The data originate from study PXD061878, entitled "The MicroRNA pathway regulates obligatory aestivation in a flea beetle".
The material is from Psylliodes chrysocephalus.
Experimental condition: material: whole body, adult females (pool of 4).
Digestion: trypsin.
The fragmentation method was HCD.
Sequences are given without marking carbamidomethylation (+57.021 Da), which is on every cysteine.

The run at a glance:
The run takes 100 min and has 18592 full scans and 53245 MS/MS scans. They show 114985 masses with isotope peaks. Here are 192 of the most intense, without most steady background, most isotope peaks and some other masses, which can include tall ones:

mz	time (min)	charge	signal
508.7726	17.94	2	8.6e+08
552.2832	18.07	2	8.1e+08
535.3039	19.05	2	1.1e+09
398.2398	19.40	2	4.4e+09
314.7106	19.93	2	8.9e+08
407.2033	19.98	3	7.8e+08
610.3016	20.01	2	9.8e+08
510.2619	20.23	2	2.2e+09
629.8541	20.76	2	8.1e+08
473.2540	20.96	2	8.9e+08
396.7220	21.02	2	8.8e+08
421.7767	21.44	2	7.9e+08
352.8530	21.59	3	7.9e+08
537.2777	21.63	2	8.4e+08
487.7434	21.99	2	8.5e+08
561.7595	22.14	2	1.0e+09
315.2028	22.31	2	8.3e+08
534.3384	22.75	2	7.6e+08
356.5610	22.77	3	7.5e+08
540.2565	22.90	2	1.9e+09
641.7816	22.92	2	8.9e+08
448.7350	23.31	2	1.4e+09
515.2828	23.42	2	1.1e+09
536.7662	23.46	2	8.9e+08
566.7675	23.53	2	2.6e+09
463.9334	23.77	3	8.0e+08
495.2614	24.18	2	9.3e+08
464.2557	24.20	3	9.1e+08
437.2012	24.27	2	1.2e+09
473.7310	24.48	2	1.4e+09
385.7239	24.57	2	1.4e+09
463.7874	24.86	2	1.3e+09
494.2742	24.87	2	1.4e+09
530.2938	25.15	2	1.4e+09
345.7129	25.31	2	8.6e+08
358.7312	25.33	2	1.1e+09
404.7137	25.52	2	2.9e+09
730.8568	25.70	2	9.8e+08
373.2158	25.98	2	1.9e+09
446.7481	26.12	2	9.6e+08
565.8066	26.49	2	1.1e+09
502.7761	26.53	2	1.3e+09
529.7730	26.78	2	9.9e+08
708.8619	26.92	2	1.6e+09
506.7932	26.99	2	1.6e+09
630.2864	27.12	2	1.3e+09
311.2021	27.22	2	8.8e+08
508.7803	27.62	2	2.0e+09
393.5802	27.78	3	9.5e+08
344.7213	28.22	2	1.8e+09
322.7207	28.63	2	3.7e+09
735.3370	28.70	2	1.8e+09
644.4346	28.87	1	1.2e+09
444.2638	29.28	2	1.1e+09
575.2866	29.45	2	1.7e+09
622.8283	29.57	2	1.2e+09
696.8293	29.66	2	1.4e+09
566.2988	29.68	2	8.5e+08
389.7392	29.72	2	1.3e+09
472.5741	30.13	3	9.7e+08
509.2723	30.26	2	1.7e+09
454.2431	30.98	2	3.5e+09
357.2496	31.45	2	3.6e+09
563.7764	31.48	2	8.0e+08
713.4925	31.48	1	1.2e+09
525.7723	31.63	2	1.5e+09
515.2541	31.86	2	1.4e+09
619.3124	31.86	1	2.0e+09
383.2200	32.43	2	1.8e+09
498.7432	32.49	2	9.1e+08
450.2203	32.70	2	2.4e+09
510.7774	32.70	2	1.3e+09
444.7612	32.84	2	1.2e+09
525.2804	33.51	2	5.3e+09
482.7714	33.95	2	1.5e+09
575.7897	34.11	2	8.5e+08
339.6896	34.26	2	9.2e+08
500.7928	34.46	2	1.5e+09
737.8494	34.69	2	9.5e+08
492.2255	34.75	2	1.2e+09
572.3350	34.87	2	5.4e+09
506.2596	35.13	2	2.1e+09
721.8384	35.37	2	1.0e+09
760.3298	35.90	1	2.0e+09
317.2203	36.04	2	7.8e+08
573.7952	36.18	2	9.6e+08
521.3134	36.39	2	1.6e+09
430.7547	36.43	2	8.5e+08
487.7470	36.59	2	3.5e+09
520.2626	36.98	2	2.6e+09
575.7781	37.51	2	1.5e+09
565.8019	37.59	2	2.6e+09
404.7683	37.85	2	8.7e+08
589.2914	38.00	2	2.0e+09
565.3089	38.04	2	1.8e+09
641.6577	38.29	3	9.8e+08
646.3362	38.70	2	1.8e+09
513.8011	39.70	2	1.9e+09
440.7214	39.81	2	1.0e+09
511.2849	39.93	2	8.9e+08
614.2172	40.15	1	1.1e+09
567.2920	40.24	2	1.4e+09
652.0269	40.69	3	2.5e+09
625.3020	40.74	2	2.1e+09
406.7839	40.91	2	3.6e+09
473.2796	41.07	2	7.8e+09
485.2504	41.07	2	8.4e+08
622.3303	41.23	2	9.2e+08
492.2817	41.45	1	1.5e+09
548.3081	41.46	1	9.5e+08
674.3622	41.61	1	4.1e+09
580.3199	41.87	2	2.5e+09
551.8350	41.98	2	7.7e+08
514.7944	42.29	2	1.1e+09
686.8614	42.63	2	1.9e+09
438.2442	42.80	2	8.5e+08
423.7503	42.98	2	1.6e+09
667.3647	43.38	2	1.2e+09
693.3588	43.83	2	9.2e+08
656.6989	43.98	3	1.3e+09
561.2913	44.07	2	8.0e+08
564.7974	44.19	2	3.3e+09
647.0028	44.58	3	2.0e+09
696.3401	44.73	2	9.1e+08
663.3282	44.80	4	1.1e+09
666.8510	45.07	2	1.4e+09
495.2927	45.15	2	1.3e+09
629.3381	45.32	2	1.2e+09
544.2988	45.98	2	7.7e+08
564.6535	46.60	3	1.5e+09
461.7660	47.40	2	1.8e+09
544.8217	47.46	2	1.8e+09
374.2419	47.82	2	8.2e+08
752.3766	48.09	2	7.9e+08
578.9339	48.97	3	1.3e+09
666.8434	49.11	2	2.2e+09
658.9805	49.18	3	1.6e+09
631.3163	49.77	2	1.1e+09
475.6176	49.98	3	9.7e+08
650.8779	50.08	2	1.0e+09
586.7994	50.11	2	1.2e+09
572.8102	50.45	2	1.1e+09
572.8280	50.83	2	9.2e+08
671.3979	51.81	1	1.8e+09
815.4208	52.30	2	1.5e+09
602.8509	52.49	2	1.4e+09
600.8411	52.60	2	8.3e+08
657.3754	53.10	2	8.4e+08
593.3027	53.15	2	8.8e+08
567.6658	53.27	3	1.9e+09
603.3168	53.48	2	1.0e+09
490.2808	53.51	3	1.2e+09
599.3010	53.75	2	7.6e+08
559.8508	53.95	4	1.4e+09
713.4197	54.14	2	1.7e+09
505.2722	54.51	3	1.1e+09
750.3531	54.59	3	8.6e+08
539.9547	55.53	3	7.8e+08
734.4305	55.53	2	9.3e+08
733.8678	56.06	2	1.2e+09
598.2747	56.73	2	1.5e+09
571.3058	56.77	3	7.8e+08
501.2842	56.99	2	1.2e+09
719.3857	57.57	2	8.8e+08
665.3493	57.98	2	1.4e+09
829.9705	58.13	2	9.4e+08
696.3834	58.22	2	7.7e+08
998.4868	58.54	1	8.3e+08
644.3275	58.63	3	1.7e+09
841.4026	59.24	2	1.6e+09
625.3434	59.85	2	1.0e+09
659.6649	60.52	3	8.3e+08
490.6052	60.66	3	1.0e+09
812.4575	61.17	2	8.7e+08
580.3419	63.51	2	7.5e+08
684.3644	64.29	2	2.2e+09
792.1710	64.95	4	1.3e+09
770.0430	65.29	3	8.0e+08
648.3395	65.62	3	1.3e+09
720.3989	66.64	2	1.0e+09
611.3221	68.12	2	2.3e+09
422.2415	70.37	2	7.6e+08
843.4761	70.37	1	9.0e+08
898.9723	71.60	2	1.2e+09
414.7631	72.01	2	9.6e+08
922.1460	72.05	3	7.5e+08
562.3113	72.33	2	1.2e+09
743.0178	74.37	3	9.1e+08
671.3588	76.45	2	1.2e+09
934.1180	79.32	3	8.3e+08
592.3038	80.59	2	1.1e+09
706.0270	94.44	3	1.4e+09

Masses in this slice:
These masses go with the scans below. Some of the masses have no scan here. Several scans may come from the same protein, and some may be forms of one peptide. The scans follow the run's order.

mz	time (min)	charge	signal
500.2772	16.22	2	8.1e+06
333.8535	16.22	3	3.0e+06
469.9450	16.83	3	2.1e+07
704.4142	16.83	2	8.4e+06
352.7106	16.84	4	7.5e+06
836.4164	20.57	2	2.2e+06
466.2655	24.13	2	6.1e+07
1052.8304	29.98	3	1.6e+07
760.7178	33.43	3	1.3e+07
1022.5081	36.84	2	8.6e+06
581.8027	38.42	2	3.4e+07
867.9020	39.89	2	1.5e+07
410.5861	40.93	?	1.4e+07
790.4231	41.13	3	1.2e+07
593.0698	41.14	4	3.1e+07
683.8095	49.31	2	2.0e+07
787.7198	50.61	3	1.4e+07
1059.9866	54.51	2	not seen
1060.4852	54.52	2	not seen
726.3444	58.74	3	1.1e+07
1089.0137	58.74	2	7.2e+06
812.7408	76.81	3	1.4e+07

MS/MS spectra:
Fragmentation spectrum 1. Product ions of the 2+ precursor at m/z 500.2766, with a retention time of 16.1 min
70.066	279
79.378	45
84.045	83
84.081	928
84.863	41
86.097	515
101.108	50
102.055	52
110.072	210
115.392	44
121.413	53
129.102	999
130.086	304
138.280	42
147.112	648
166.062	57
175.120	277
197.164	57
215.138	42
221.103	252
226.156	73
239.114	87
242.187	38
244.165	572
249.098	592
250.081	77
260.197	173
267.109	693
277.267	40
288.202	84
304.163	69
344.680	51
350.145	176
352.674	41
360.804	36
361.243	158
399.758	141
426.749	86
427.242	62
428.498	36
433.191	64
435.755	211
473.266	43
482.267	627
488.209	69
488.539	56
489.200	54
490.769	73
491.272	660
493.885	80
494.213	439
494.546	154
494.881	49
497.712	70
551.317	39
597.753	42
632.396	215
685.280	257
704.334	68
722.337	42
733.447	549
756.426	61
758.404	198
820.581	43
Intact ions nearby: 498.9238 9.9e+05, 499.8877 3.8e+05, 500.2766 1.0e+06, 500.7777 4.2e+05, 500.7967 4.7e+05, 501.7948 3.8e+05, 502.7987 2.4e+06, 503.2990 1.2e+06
Interpretation: EHTGTLTIK (0.99)
Annotation:
m/z 129.102: y1-H2O
m/z 84.081: imm K-NH3
m/z 267.109: b2
m/z 491.272: precursor-H2O²⁺
m/z 147.112: y1
m/z 249.098: b2-H2O
m/z 733.447: y7
m/z 86.097: imm L/I
m/z 130.086: y1-NH3
m/z 632.396: y6
m/z 435.755: y8²⁺
m/z 110.072: imm H
m/z 350.145: b3-H2O
m/z 260.197: y2
m/z 361.243: y3
m/z 239.114: a2
m/z 426.749: y8-H2O²⁺
m/z 84.045: imm E-H2O
m/z 427.242: y8-NH3²⁺
m/z 102.055: a1
m/z 101.108: imm K
m/z 215.138: int TL
m/z 722.337: b7-H2O
m/z 242.187: y2-H2O

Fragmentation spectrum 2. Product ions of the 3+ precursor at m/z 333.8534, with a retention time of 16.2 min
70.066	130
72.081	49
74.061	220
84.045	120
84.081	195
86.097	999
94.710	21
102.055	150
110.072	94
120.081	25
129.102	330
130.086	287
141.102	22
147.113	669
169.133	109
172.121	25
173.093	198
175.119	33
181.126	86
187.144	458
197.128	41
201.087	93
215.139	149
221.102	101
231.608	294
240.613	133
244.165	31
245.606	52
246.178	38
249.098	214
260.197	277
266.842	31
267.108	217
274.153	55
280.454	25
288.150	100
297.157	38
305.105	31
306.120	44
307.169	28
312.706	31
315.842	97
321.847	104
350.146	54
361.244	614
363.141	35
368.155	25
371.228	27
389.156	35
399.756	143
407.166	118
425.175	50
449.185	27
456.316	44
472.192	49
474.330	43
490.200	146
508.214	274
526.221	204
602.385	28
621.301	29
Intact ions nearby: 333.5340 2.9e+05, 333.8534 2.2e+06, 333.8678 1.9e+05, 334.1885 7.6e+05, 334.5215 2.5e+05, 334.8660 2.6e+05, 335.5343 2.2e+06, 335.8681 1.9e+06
The same neutral mass as scan 1, at another charge and at about the same time. Recurring here: that scan's b2, y1, y2 and y3.
Interpretation: EHTGTLTIK (0.99)
Annotation:
m/z 86.097: imm L/I
m/z 147.113: y1
m/z 361.244: y3
m/z 187.144: int TL-CO
m/z 129.102: y1-H2O
m/z 130.086: y1-NH3
m/z 260.197: y2
m/z 508.214: b5-H2O
m/z 74.061: y1²⁺
m/z 267.108: b2
m/z 249.098: b2-H2O
m/z 526.221: b5
m/z 84.081: imm K-NH3
m/z 102.055: a1
m/z 215.139: int TL
m/z 84.045: imm E-H2O
m/z 407.166: b4-H2O
m/z 110.072: imm H
m/z 181.126: y3²⁺
m/z 350.146: b3-H2O
m/z 425.175: b4
m/z 456.316: y4-H2O
m/z 474.330: y4
m/z 197.128: int TL-H2O
m/z 621.301: b6-H2O
m/z 172.121: y3-H2O²⁺
m/z 368.155: b3

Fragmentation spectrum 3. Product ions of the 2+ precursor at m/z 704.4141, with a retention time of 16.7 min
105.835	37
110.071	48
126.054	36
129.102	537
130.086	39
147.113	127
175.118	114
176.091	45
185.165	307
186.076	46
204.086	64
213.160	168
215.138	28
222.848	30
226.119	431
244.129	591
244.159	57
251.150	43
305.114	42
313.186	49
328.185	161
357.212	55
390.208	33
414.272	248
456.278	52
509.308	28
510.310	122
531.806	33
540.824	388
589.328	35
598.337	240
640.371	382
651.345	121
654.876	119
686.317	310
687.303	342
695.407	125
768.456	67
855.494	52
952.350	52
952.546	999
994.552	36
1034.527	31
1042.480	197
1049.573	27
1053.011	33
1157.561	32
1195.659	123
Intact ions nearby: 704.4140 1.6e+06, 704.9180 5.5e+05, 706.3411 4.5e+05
Interpretation: VLDKPSKPEGPLK (0.99)
Annotation:
m/z 952.546: y9
m/z 244.129: int DK
m/z 129.102: y1-H2O
m/z 540.824: y10²⁺
m/z 640.371: b6
m/z 185.165: a2
m/z 414.272: y4
m/z 598.337: y11²⁺
m/z 213.160: b2
m/z 328.185: b3
m/z 147.113: y1
m/z 695.407: precursor-H2O²⁺
m/z 1195.659: y11
m/z 654.876: y12²⁺
m/z 768.456: b7
m/z 357.212: int LDK
m/z 855.494: y8
m/z 456.278: b4
m/z 313.186: int KPS
m/z 130.086: y1-NH3
m/z 994.552: b9
m/z 589.328: y11-H2O²⁺

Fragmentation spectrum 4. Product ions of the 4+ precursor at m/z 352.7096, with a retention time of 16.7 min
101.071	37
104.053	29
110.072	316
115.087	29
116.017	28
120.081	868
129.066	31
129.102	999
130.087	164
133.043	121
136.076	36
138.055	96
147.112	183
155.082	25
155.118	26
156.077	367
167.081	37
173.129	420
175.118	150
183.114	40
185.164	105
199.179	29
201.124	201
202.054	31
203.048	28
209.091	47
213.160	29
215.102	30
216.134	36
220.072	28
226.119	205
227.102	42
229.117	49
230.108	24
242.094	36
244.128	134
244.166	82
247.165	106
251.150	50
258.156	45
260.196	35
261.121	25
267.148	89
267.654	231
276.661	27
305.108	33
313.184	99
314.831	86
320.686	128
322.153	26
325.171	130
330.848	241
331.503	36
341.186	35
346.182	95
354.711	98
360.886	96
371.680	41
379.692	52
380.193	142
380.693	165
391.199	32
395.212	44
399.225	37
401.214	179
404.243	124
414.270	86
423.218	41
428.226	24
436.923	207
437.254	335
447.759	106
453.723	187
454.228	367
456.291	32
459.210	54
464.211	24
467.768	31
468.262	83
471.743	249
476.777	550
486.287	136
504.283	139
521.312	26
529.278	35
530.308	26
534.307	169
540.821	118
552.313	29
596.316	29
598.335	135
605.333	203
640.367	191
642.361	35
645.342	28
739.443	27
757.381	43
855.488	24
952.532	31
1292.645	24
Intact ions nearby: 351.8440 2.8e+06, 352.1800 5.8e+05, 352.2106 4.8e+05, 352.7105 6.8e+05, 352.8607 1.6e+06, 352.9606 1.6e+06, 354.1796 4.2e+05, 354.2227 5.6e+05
Same neutral mass as scan 3, at another charge and at about the same time. Recurring here: that scan's b2, b6, y1, y4, y8, y9, y10²⁺ and y11²⁺.
Interpretation: VLDKPSKPEGPLK (0.99)
Annotation:
m/z 129.102: y1-H2O
m/z 476.777: y9²⁺
m/z 436.923: y12³⁺
m/z 640.367: b6
m/z 147.112: y1
m/z 130.087: y1-NH3
m/z 598.335: y11²⁺
m/z 320.686: b6²⁺
m/z 540.821: y10²⁺
m/z 185.164: a2
m/z 360.886: y10³⁺
m/z 414.270: y4
m/z 468.262: y9-NH3²⁺
m/z 399.225: y11³⁺
m/z 260.196: y2
m/z 467.768: y9-H2O²⁺
m/z 952.532: y9
m/z 213.160: b2
m/z 855.488: y8

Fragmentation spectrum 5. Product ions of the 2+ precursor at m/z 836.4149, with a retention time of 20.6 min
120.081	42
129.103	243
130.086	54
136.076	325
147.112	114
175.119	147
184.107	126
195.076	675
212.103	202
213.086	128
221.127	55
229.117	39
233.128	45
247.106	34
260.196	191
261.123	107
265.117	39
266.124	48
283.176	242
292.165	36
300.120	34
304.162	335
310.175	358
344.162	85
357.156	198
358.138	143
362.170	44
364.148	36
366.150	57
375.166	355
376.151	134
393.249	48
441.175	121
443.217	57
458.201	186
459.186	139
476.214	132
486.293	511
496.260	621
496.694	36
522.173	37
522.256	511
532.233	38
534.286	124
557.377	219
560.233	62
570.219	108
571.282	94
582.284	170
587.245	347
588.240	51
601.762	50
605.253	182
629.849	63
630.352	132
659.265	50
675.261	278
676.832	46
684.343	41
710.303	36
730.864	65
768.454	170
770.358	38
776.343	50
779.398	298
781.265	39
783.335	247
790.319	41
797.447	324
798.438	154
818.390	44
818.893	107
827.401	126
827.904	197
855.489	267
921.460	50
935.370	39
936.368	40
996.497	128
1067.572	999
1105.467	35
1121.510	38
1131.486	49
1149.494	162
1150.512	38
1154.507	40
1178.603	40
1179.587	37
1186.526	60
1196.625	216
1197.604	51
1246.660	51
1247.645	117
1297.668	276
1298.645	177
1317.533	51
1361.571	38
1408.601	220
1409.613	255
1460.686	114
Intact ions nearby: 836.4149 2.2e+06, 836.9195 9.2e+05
Interpretation: NPYTEPDSPGKPEIK (0.99)
Annotation:
m/z 1067.572: y10
m/z 195.076: b2-NH3
m/z 486.293: y4
m/z 375.166: b3
m/z 587.245: b5-H2O
m/z 136.076: imm Y
m/z 779.398: y14²⁺
m/z 1297.668: y12
m/z 855.489: y8
m/z 129.103: y1-H2O
m/z 283.176: int PGK
m/z 1196.625: y11
m/z 212.103: b2
m/z 357.156: b3-H2O
m/z 827.904: precursor-NH3²⁺
m/z 260.196: y2
m/z 458.201: b4-H2O
m/z 605.253: b5
m/z 582.284: int PDSPGK
m/z 768.454: y7
m/z 358.138: b3-NH3
m/z 459.186: b4-NH3
m/z 476.214: b4
m/z 213.086: int PD
m/z 827.401: precursor-H2O²⁺
m/z 184.107: a2
m/z 534.286: y10²⁺
m/z 147.112: y1
m/z 261.123: int PY
m/z 344.162: int PYT-H2O
m/z 730.864: y13²⁺
m/z 1186.526: b11
m/z 130.086: y1-NH3
m/z 233.128: int PY-CO
m/z 362.170: int PYT
m/z 1178.603: y11-H2O
m/z 265.117: int YT
m/z 1179.587: y11-NH3
m/z 300.120: int PDS
m/z 247.106: int YT-H2O

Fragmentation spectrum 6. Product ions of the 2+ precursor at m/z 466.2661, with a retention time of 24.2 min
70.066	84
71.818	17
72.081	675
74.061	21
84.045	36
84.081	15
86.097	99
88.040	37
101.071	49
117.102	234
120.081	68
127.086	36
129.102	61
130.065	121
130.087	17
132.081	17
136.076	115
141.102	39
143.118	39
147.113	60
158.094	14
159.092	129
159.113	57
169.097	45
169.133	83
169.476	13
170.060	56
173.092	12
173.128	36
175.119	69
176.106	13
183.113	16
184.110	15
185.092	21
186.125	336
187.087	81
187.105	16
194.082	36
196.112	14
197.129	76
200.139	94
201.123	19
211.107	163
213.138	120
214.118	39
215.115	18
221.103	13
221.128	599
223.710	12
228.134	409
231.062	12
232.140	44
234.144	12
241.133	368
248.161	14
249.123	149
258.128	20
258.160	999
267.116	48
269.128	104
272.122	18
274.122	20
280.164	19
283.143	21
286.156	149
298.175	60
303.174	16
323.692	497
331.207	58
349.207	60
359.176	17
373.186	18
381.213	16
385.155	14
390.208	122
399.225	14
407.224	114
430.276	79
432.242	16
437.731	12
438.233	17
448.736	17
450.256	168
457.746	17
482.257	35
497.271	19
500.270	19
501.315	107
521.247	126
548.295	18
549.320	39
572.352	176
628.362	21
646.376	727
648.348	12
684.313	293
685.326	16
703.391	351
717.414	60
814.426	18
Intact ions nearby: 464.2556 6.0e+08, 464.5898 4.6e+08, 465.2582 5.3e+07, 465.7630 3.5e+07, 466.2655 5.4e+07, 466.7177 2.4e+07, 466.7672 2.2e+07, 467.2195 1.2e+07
Interpretation: WVPVTTTK (0.99)
Annotation:
m/z 258.160: a2
m/z 646.376: y6
m/z 72.081: imm V
m/z 323.692: y6²⁺
m/z 450.256: y4
m/z 286.156: b2
m/z 159.092: imm W
m/z 70.066: imm P
m/z 129.102: y1-H2O
m/z 147.113: y1
m/z 298.175: int PVT
m/z 349.207: y3
m/z 549.320: y5
m/z 74.061: imm T
m/z 628.362: y6-H2O
m/z 280.164: int PVT-H2O
m/z 500.270: int PVTTT
m/z 130.087: y1-NH3
m/z 432.242: y4-H2O
m/z 84.081: imm K-NH3
m/z 248.161: y2
m/z 399.225: int PVTT

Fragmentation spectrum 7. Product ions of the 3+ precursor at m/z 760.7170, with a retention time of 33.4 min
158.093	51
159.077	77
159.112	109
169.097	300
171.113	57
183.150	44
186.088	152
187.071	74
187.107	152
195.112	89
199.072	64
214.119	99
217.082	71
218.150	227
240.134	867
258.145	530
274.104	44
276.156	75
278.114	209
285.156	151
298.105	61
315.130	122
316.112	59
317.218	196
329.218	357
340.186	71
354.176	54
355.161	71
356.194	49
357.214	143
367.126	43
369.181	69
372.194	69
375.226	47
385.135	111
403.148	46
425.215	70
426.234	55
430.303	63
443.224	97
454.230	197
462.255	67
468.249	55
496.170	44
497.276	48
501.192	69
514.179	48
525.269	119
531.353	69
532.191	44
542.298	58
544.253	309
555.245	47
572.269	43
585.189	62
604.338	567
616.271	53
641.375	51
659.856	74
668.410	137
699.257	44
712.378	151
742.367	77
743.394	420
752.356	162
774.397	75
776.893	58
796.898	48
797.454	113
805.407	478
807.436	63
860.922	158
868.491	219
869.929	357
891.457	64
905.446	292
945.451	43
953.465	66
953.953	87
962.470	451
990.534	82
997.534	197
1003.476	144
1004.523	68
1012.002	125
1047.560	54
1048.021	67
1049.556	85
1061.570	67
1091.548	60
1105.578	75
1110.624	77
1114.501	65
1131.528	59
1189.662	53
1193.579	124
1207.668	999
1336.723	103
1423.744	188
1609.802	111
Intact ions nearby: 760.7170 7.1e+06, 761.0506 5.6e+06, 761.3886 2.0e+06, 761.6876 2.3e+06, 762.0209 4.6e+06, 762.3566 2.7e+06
Interpretation: VSAVNAEGESEPLEAEHTIVAK (0.99)
Annotation:
m/z 1207.668: y11
m/z 240.134: b3-H2O
m/z 604.338: y11²⁺
m/z 258.145: b3
m/z 805.407: y15²⁺
m/z 962.470: y18²⁺
m/z 329.218: a4
m/z 869.929: y16²⁺
m/z 169.097: b2-H2O
m/z 905.446: y17²⁺
m/z 218.150: y2
m/z 868.491: y8
m/z 454.230: b5-NH3
m/z 997.534: y9
m/z 317.218: y3
m/z 1423.744: y13
m/z 860.922: y16-H2O²⁺
m/z 186.088: int NA
m/z 187.107: b2
m/z 285.156: int AVN
m/z 712.378: y13²⁺
m/z 357.214: b4
m/z 668.410: y6
m/z 1012.002: y19²⁺
m/z 315.130: int NAE
m/z 525.269: b6-NH3
m/z 797.454: y7
m/z 1609.802: y15
m/z 159.112: y3²⁺
m/z 1336.723: y12
m/z 214.119: int VN
m/z 953.953: y18-NH3²⁺
m/z 159.077: int SA
m/z 1110.624: y10
m/z 187.071: int EG
m/z 659.856: y12-H2O²⁺
m/z 217.082: int ES
m/z 340.186: int EPL
m/z 531.353: y5
m/z 953.465: y18-H2O²⁺
m/z 199.072: int ES-H2O
m/z 430.303: y4
m/z 298.105: int EGE-H2O
m/z 316.112: int EGE
m/z 776.893: y14²⁺
m/z 542.298: b6
m/z 171.113: int AV
m/z 426.234: y8-NH3²⁺
m/z 1189.662: y11-H2O
m/z 158.093: int NA-CO
m/z 356.194: int AVNA
m/z 796.898: y15-NH3²⁺
m/z 403.148: int EGES
m/z 274.104: int GES

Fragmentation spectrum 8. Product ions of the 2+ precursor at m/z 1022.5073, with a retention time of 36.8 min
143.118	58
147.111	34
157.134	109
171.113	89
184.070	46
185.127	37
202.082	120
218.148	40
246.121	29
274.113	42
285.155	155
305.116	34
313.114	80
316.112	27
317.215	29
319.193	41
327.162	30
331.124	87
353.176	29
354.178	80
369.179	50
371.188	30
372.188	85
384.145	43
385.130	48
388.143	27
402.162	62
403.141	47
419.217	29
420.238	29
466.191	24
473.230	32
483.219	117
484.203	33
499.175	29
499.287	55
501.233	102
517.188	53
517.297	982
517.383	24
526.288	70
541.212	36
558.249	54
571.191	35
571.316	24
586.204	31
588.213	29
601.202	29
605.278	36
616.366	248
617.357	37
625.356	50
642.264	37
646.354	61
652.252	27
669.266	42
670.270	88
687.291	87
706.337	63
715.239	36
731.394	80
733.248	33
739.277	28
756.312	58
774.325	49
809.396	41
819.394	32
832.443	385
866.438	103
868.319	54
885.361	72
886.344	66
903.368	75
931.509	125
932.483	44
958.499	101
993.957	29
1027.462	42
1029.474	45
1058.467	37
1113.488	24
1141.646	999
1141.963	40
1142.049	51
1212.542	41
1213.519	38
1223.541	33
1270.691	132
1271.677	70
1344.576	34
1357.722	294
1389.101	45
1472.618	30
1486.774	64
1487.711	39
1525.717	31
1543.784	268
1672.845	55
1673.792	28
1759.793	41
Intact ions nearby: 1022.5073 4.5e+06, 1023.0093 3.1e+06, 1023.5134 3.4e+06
Interpretation: AVNSEGESEPLVTDVPTTAK (0.99)
Annotation:
m/z 1141.646: y11
m/z 517.297: y5
m/z 832.443: y8
m/z 1357.722: y13
m/z 1543.784: y15
m/z 616.366: y6
m/z 285.155: b3
m/z 1270.691: y12
m/z 931.509: y9
m/z 202.082: int NS
m/z 483.219: b5-H2O
m/z 501.233: b5
m/z 171.113: b2
m/z 670.270: b7-NH3
m/z 331.124: int NSE
m/z 687.291: b7
m/z 372.188: b4
m/z 354.178: b4-H2O
m/z 313.114: int NSE-H2O
m/z 731.394: y7
m/z 903.368: b9
m/z 885.361: b9-H2O
m/z 526.288: int PLVTD
m/z 886.344: b9-NH3
m/z 1486.774: y14
m/z 756.312: b8-H2O
m/z 143.118: a2
m/z 1672.845: y16
m/z 499.287: y5-H2O
m/z 558.249: b6
m/z 625.356: int PLVTDV
m/z 774.325: b8
m/z 184.070: int NS-H2O
m/z 319.193: y3
m/z 218.148: y2
m/z 147.111: y1
m/z 484.203: b5-NH3
m/z 420.238: y4
m/z 316.112: int EGE
m/z 1113.488: b11
m/z 571.316: y11²⁺

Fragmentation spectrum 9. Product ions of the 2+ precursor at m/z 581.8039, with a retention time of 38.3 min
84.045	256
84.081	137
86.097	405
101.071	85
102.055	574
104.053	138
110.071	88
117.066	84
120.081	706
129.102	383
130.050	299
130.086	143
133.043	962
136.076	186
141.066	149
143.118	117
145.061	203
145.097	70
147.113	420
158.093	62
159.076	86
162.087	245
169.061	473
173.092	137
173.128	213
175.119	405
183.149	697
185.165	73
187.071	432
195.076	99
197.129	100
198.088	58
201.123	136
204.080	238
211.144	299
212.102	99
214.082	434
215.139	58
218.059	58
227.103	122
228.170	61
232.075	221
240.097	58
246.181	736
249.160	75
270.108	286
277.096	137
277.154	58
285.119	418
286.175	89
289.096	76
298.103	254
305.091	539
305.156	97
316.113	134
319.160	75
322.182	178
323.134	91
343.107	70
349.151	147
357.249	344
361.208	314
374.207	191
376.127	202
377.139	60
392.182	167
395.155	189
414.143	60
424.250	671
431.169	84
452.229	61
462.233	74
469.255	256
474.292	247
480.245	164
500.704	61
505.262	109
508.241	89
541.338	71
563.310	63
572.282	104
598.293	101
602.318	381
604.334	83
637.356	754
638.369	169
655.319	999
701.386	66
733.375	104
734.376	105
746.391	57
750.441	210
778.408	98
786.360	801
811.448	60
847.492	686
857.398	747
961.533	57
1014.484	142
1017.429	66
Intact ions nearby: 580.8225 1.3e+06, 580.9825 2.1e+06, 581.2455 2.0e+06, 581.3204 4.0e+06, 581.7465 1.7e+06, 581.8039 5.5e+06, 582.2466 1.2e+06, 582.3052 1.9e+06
Interpretation: EGEPIYIDVK (0.99)
Annotation:
m/z 637.356: y5
m/z 246.181: y2
m/z 847.492: y7
m/z 424.250: y7²⁺
m/z 102.055: a1
m/z 169.061: b2-H2O
m/z 187.071: b2
m/z 147.113: y1
m/z 86.097: imm L/I
m/z 129.102: y1-H2O
m/z 602.318: int PIYID
m/z 361.208: y3
m/z 84.045: imm E-H2O
m/z 298.103: b3-H2O
m/z 474.292: y4
m/z 750.441: y6
m/z 374.207: int PIY
m/z 395.155: b4-H2O
m/z 136.076: imm Y
m/z 392.182: int YID
m/z 130.086: y1-NH3
m/z 84.081: imm K-NH3
m/z 316.113: b3
m/z 505.262: int IYID
m/z 508.241: b5-H2O
m/z 159.076: a2
m/z 701.386: int PIYIDV
m/z 228.170: y2-H2O

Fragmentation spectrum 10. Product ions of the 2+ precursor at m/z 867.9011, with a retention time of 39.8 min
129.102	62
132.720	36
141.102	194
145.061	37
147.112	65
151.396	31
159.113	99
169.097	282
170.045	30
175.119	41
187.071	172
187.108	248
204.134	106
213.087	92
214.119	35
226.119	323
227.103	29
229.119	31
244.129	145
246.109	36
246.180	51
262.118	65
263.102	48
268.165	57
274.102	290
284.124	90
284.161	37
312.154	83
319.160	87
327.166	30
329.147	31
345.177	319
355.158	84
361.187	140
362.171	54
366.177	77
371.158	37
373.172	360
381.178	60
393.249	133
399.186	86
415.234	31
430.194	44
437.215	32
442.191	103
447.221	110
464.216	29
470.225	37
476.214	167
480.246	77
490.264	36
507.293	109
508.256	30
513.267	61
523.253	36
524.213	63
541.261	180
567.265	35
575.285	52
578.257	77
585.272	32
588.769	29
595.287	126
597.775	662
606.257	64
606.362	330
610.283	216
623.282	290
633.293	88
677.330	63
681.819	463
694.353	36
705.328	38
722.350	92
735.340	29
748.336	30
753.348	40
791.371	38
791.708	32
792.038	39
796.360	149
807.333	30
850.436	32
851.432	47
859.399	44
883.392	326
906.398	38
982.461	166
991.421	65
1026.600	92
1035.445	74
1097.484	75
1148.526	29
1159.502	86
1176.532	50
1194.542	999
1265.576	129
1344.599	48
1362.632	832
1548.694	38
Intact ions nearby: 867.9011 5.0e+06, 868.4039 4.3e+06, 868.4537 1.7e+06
Interpretation: VSGEPAPDVSWYQDGK (0.99)
Annotation:
m/z 1194.542: y10
m/z 1362.632: y12
m/z 597.775: y10²⁺
m/z 681.819: y12²⁺
m/z 373.172: b4
m/z 883.392: y7
m/z 226.119: b3-H2O
m/z 345.177: a4
m/z 274.102: int SGE
m/z 169.097: b2-H2O
m/z 187.108: b2
m/z 610.283: y5
m/z 541.261: b6
m/z 187.071: int GE
m/z 982.461: y8
m/z 796.360: y6
m/z 244.129: b3
m/z 1265.576: y11
m/z 447.221: y4
m/z 204.134: y2
m/z 159.113: a2
m/z 213.087: int PD
m/z 284.124: int GEP
m/z 633.293: y11²⁺
m/z 319.160: y3
m/z 399.186: int PDVS
m/z 355.158: b4-H2O
m/z 312.154: int PDV
m/z 480.246: int PAPDV
m/z 1097.484: y9
m/z 147.112: y1
m/z 129.102: y1-H2O
m/z 513.267: a6
m/z 381.178: int PAPD
m/z 1176.532: y10-H2O
m/z 430.194: y4-NH3
m/z 753.348: b8
m/z 1548.694: y14
m/z 145.061: int SG
m/z 371.158: int SGEP
m/z 470.225: b5
m/z 523.253: b6-H2O
m/z 227.103: int EP
m/z 588.769: y10-H2O²⁺

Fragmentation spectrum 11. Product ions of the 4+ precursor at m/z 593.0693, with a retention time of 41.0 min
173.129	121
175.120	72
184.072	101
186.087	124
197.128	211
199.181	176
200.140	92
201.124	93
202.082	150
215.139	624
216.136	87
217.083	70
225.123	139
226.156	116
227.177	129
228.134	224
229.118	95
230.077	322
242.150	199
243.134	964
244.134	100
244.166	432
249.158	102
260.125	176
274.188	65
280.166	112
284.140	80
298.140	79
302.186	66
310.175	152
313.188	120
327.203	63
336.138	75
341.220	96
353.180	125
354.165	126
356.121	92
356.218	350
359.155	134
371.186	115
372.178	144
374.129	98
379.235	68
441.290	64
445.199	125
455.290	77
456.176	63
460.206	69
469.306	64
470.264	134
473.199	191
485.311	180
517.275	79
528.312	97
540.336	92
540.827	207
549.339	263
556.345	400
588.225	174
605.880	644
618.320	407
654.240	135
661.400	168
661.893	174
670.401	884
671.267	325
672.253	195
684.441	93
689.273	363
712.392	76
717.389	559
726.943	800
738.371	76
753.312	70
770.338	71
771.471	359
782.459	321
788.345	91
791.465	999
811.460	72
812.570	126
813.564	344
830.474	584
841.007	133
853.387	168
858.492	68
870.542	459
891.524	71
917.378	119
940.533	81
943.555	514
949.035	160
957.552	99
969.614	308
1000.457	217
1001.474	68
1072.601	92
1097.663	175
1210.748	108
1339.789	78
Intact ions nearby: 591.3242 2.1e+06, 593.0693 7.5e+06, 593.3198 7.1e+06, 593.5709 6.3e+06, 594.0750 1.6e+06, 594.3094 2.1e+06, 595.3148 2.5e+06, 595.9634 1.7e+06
Interpretation: NDSGVDTVEIELQVVSKPSKPK (0.99)
Annotation:
m/z 791.465: y14²⁺
m/z 243.134: int EI
m/z 670.401: y12²⁺
m/z 726.943: y13²⁺
m/z 605.880: y11²⁺
m/z 215.139: int EI-CO
m/z 870.542: y8
m/z 244.166: y2
m/z 556.345: y5
m/z 689.273: b7
m/z 771.471: y7
m/z 356.218: int IEL
m/z 671.267: b7-H2O
m/z 230.077: b2
m/z 782.459: y14-H2O²⁺
m/z 969.614: y9
m/z 549.339: y10²⁺
m/z 228.134: int QV
m/z 540.827: y10-NH3²⁺
m/z 242.150: int LQ
m/z 672.253: b7-NH3
m/z 473.199: b5
m/z 485.311: y9²⁺
m/z 1097.663: y10
m/z 588.225: b6
m/z 661.893: y12-NH3²⁺
m/z 661.400: y12-H2O²⁺
m/z 949.035: y17²⁺
m/z 202.082: a2
m/z 372.178: int EIE
m/z 225.123: int EI-H2O
m/z 359.155: int DSGV
m/z 470.264: int ELQV
m/z 841.007: y15²⁺
m/z 354.165: int EIE-H2O
m/z 173.129: int TV-CO
m/z 313.188: int SKP
m/z 917.378: b9
m/z 226.156: y2-H2O
m/z 1210.748: y11
m/z 374.129: b4
m/z 341.220: int LQV
m/z 229.118: int VE
m/z 684.441: y6
m/z 201.124: int TV
m/z 356.121: b4-H2O
m/z 200.140: int QV-CO
m/z 540.336: y10-H2O²⁺
m/z 788.345: b8
m/z 216.136: int SK
m/z 940.533: y17-NH3²⁺
m/z 1339.789: y12
m/z 770.338: b8-H2O
m/z 891.524: y16²⁺
m/z 217.083: int DT
m/z 327.203: int QVV
m/z 456.176: b5-NH3

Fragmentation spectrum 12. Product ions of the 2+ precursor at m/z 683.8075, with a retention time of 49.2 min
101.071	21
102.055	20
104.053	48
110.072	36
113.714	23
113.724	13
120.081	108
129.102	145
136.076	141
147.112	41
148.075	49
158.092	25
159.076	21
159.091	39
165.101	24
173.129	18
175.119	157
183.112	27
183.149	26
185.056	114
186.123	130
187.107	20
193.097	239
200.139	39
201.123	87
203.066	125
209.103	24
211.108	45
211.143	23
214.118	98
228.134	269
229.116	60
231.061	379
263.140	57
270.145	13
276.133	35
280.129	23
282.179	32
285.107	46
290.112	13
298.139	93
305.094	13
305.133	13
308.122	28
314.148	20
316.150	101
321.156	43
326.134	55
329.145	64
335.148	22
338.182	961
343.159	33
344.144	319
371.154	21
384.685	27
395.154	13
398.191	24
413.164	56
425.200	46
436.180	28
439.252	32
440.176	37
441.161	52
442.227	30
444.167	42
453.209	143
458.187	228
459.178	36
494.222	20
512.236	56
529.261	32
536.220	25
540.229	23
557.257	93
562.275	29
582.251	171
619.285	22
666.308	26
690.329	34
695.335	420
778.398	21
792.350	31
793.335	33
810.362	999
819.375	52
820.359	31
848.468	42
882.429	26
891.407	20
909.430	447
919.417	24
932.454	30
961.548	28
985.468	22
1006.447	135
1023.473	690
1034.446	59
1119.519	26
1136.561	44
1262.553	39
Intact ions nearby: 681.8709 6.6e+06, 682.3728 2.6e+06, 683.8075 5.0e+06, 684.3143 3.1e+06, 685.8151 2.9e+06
Interpretation: DDINVDLEDYR (0.99)
Annotation:
m/z 810.362: y6
m/z 338.182: y2
m/z 1023.473: y8
m/z 909.430: y7
m/z 695.335: y5
m/z 231.061: b2
m/z 344.144: b3
m/z 228.134: int IN
m/z 458.187: b4
m/z 582.251: y4
m/z 175.119: y1
m/z 453.209: y3
m/z 136.076: imm Y
m/z 1006.447: y8-NH3
m/z 186.123: int NV-CO
m/z 203.066: a2
m/z 316.150: a3
m/z 214.118: int NV
m/z 557.257: b5
m/z 201.123: int DI-CO
m/z 329.145: int NVD
m/z 229.116: int DI
m/z 512.236: y8²⁺
m/z 326.134: b3-H2O
m/z 441.161: b4-NH3
m/z 1136.561: y9
m/z 321.156: y2-NH3
m/z 200.139: int IN-CO
m/z 440.176: b4-H2O
m/z 793.335: y6-NH3
m/z 343.159: int DIN
m/z 529.261: a5
m/z 792.350: y6-H2O
m/z 442.227: int DINV
m/z 436.180: y3-NH3
m/z 158.092: y1-NH3
m/z 540.229: b5-NH3
m/z 102.055: imm E

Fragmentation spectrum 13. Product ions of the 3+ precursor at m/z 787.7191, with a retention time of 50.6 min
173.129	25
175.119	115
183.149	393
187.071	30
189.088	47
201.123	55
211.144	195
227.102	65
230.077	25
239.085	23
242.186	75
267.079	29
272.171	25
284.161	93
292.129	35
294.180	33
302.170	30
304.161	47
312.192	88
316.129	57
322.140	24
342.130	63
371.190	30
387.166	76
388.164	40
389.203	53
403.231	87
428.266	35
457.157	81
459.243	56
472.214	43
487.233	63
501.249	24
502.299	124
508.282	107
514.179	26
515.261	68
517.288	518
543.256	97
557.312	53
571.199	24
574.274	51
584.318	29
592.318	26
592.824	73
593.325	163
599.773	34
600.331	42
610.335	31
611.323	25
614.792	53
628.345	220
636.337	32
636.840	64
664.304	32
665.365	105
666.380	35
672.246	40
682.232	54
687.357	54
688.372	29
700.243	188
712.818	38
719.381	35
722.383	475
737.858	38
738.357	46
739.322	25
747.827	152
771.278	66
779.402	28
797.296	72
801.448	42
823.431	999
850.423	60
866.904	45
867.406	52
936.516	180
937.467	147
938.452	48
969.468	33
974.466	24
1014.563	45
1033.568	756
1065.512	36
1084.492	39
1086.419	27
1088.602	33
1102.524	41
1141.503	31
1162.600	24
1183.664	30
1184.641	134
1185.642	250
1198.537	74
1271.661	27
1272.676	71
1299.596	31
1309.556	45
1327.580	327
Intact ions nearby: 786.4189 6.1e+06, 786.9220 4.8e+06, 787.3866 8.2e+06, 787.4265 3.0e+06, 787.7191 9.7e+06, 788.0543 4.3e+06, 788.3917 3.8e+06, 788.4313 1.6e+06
Interpretation: LKWEAPEDDGGEPITGYVVER as its M+1 isotope (0.99)
Annotation:
m/z 823.431: y7
m/z 1033.568: y9
m/z 517.288: y9²⁺
m/z 722.383: y6
m/z 183.149: int PI-CO
m/z 1327.580: b12
m/z 628.345: b5
m/z 211.144: int PI
m/z 936.516: y8
m/z 502.299: y4
m/z 175.119: y1
m/z 508.282: y9-H2O²⁺
m/z 665.365: y5
m/z 312.192: int PIT
m/z 403.231: y3
m/z 457.157: int PEDD
m/z 387.166: int WEA
m/z 242.186: b2
m/z 1198.537: b11
m/z 515.261: int KWEA
m/z 227.102: int PE
m/z 342.130: int PED
m/z 316.129: int WE
m/z 557.312: b4
m/z 867.406: y16²⁺ isotope
m/z 304.161: y2
m/z 866.904: y16²⁺
m/z 1084.492: b9
m/z 712.818: b13²⁺
m/z 428.266: b3
m/z 599.773: b11²⁺
m/z 294.180: int PIT-H2O
m/z 969.468: b8
m/z 610.335: b5-H2O
m/z 187.071: int GE
m/z 514.179: int PEDDG
m/z 611.323: b5-NH3
m/z 230.077: int DGG
m/z 571.199: int PEDDGG
m/z 322.140: int TGY

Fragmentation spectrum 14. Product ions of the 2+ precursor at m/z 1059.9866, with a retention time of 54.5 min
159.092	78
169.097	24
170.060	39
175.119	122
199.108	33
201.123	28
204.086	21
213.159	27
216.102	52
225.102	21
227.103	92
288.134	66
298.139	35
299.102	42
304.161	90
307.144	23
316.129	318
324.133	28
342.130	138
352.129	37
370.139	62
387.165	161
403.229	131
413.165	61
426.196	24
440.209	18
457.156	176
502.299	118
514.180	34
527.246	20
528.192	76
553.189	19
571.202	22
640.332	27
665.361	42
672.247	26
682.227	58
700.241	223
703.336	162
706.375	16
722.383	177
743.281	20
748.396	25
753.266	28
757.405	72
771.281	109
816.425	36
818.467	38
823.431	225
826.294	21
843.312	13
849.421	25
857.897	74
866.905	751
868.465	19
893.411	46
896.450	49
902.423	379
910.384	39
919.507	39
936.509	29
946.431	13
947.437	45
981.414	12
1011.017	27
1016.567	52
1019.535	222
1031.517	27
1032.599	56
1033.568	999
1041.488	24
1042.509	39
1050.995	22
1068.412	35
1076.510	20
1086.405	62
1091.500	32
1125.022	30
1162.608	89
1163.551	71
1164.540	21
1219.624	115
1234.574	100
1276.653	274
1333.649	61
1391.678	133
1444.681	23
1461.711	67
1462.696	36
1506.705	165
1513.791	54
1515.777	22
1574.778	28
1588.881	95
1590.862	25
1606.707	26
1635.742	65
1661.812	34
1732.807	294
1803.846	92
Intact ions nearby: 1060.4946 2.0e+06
Interpretation: WEAPEDDGGEPITGYVVER (0.99)
Annotation:
m/z 1033.568: y9
m/z 866.905: y16²⁺
m/z 902.423: y17²⁺
m/z 316.129: b2
m/z 1732.807: y16
m/z 1276.653: y12
m/z 823.431: y7
m/z 722.383: y6
m/z 457.156: int PEDD
m/z 1506.705: y14
m/z 387.165: b3
m/z 342.130: int PED
m/z 1391.678: y13
m/z 403.229: y3
m/z 175.119: y1
m/z 502.299: y4
m/z 1219.624: y11
m/z 227.103: int PE
m/z 1803.846: y17
m/z 304.161: y2
m/z 1162.608: y10
m/z 159.092: imm W
m/z 857.897: y16-H2O²⁺
m/z 288.134: a2
m/z 1635.742: y15
m/z 1086.405: b10
m/z 413.165: int APED
m/z 893.411: y17-H2O²⁺
m/z 665.361: y5
m/z 298.139: int EAP
m/z 514.180: int PEDDG
m/z 199.108: int PE-CO
m/z 936.509: y8
m/z 169.097: int AP
m/z 571.202: int PEDDGG
m/z 843.312: b7

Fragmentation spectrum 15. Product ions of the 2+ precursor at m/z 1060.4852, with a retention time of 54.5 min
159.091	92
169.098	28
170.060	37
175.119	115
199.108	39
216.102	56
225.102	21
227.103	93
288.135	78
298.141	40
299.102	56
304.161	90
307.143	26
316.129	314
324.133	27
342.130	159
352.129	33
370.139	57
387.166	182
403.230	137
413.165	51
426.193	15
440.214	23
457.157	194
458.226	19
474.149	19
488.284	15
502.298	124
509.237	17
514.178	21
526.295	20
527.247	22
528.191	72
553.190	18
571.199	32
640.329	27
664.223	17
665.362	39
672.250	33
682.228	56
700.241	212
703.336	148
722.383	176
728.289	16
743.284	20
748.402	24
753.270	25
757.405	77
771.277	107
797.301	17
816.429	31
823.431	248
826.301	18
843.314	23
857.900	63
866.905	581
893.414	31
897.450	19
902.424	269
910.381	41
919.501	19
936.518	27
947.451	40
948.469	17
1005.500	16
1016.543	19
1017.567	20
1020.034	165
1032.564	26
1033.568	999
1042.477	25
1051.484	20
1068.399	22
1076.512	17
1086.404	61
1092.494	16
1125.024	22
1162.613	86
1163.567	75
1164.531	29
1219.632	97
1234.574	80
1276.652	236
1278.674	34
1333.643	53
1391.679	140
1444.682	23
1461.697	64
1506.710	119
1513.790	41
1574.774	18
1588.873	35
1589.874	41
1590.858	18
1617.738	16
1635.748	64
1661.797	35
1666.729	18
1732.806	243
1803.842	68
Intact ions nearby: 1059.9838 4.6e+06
Interpretation: WEAPEDDGGEPITGYVVER as its M+1 isotope (0.99)
Annotation:
m/z 1033.568: y9
m/z 866.905: y16²⁺
m/z 316.129: b2
m/z 902.424: y17²⁺
m/z 823.431: y7
m/z 1732.806: y16
m/z 1276.652: y12
m/z 457.157: int PEDD
m/z 387.166: b3
m/z 722.383: y6
m/z 342.130: int PED
m/z 1391.679: y13
m/z 403.230: y3
m/z 502.298: y4
m/z 1506.710: y14
m/z 175.119: y1
m/z 1219.632: y11
m/z 227.103: int PE
m/z 159.091: imm W
m/z 304.161: y2
m/z 1162.613: y10
m/z 288.135: a2
m/z 1803.842: y17
m/z 1635.748: y15
m/z 857.900: y16-H2O²⁺
m/z 1086.404: b10
m/z 413.165: int APED
m/z 298.141: int EAP
m/z 199.108: int PE-CO
m/z 665.362: y5
m/z 571.199: int PEDDGG
m/z 893.414: y17-H2O²⁺
m/z 169.098: int AP
m/z 936.518: y8
m/z 843.314: b7
m/z 1068.399: b10-H2O
m/z 514.178: int PEDDG
m/z 1016.543: y9-NH3
m/z 728.289: b6
m/z 1617.738: y15-H2O

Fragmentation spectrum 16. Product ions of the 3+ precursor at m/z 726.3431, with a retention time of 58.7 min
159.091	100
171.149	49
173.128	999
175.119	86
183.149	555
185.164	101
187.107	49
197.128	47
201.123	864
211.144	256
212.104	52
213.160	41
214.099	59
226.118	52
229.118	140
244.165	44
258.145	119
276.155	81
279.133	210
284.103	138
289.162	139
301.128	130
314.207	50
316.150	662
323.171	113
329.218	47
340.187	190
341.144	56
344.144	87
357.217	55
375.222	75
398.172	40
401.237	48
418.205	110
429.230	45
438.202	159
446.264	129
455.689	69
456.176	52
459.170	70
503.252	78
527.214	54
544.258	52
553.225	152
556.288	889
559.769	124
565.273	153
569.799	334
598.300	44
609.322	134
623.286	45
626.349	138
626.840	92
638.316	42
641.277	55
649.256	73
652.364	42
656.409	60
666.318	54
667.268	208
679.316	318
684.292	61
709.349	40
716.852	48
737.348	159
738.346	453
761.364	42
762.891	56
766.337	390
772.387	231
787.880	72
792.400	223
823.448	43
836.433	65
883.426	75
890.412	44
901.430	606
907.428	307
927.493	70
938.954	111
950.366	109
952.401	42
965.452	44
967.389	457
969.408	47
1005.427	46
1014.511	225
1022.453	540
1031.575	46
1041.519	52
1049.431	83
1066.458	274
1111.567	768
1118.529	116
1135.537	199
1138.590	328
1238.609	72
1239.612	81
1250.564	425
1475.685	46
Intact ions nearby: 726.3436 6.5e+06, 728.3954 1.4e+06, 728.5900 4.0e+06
Interpretation: WNPPQDDGGVPIEYYAVEK (0.99)
Annotation:
m/z 556.288: y9²⁺
m/z 1111.567: y9
m/z 901.430: y7
m/z 967.389: b9
m/z 1066.458: b10
m/z 772.387: y6
m/z 1014.511: y8
m/z 340.187: int PIE
m/z 737.348: int PIEYYA
m/z 553.225: int PPQDD
m/z 284.103: b2-NH3
m/z 609.322: y5
m/z 301.128: b2
m/z 446.264: y4
m/z 258.145: y2-H2O
m/z 323.171: int PPQ
m/z 938.954: y17²⁺
m/z 950.366: b9-NH3
m/z 159.091: imm W
m/z 1049.431: b10-NH3
m/z 276.155: y2
m/z 503.252: int PIEY
m/z 883.426: y7-H2O
m/z 375.222: y3
m/z 341.144: int PQD
m/z 357.217: y3-H2O
m/z 527.214: int EYYA
m/z 456.176: int EYY
m/z 429.230: y4-NH3
m/z 623.286: b5
m/z 398.172: int YYA

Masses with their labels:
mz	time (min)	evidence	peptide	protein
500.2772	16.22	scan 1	EHTGTLTIK	non-specific serine/threonine protein kinase (A0A9P0CR31)
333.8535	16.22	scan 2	EHTGTLTIK	non-specific serine/threonine protein kinase (A0A9P0CR31)
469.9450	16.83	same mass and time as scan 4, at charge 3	VLDKPSKPEGPLK	non-specific serine/threonine protein kinase (A0A9P0CR31)
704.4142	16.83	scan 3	VLDKPSKPEGPLK	non-specific serine/threonine protein kinase (A0A9P0CR31)
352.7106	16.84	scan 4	VLDKPSKPEGPLK	non-specific serine/threonine protein kinase (A0A9P0CR31)
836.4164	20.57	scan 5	NPYTEPDSPGKPEIK	non-specific serine/threonine protein kinase (A0A9P0CR31)
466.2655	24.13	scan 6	WVPVTTTK	non-specific serine/threonine protein kinase (A0A9P0CR31)
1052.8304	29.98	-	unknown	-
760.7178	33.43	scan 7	VSAVNAEGESEPLEAEHTIVAK	non-specific serine/threonine protein kinase (A0A9P0CR31)
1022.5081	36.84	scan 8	AVNSEGESEPLVTDVPTTAK	non-specific serine/threonine protein kinase (A0A9P0CR31)
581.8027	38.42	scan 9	EGEPIYIDVK	non-specific serine/threonine protein kinase (A0A9P0CR31)
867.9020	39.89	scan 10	VSGEPAPDVSWYQDGK	non-specific serine/threonine protein kinase (A0A9P0CR31)
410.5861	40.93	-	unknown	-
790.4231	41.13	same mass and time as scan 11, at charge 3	NDSGVDTVEIELQVVSKPSKPK	non-specific serine/threonine protein kinase (A0A9P0CR31)
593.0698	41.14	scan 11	NDSGVDTVEIELQVVSKPSKPK	non-specific serine/threonine protein kinase (A0A9P0CR31)
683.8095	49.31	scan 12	DDINVDLEDYR	non-specific serine/threonine protein kinase (A0A9P0CR31)
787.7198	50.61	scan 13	LKWEAPEDDGGEPITGYVVER as its M+1 isotope	non-specific serine/threonine protein kinase (A0A9P0CR31)
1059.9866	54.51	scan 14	WEAPEDDGGEPITGYVVER	non-specific serine/threonine protein kinase (A0A9P0CR31)
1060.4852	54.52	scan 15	WEAPEDDGGEPITGYVVER as its M+1 isotope	non-specific serine/threonine protein kinase (A0A9P0CR31)
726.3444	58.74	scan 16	WNPPQDDGGVPIEYYAVEK	non-specific serine/threonine protein kinase (A0A9P0CR31)
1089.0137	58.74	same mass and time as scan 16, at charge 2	WNPPQDDGGVPIEYYAVEK	non-specific serine/threonine protein kinase (A0A9P0CR31)
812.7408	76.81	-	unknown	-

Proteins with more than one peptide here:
- Scans 1, 2, 3, 4, 5, 6, 7, 8, 9, 10, 11, 12, 13, 14, 15 and 16: 13 peptides of non-specific serine/threonine protein kinase (PSYICH_LOCUS4557, A0A9P0CR31). These scans cover residues 3832-3853, 3868-3888, 3896-3903, 3924-3958, 4095-4105, 4116-4124, 4140-4152, 4165-4183, 4217-4238 and 4359-4384 of its 8904 residues.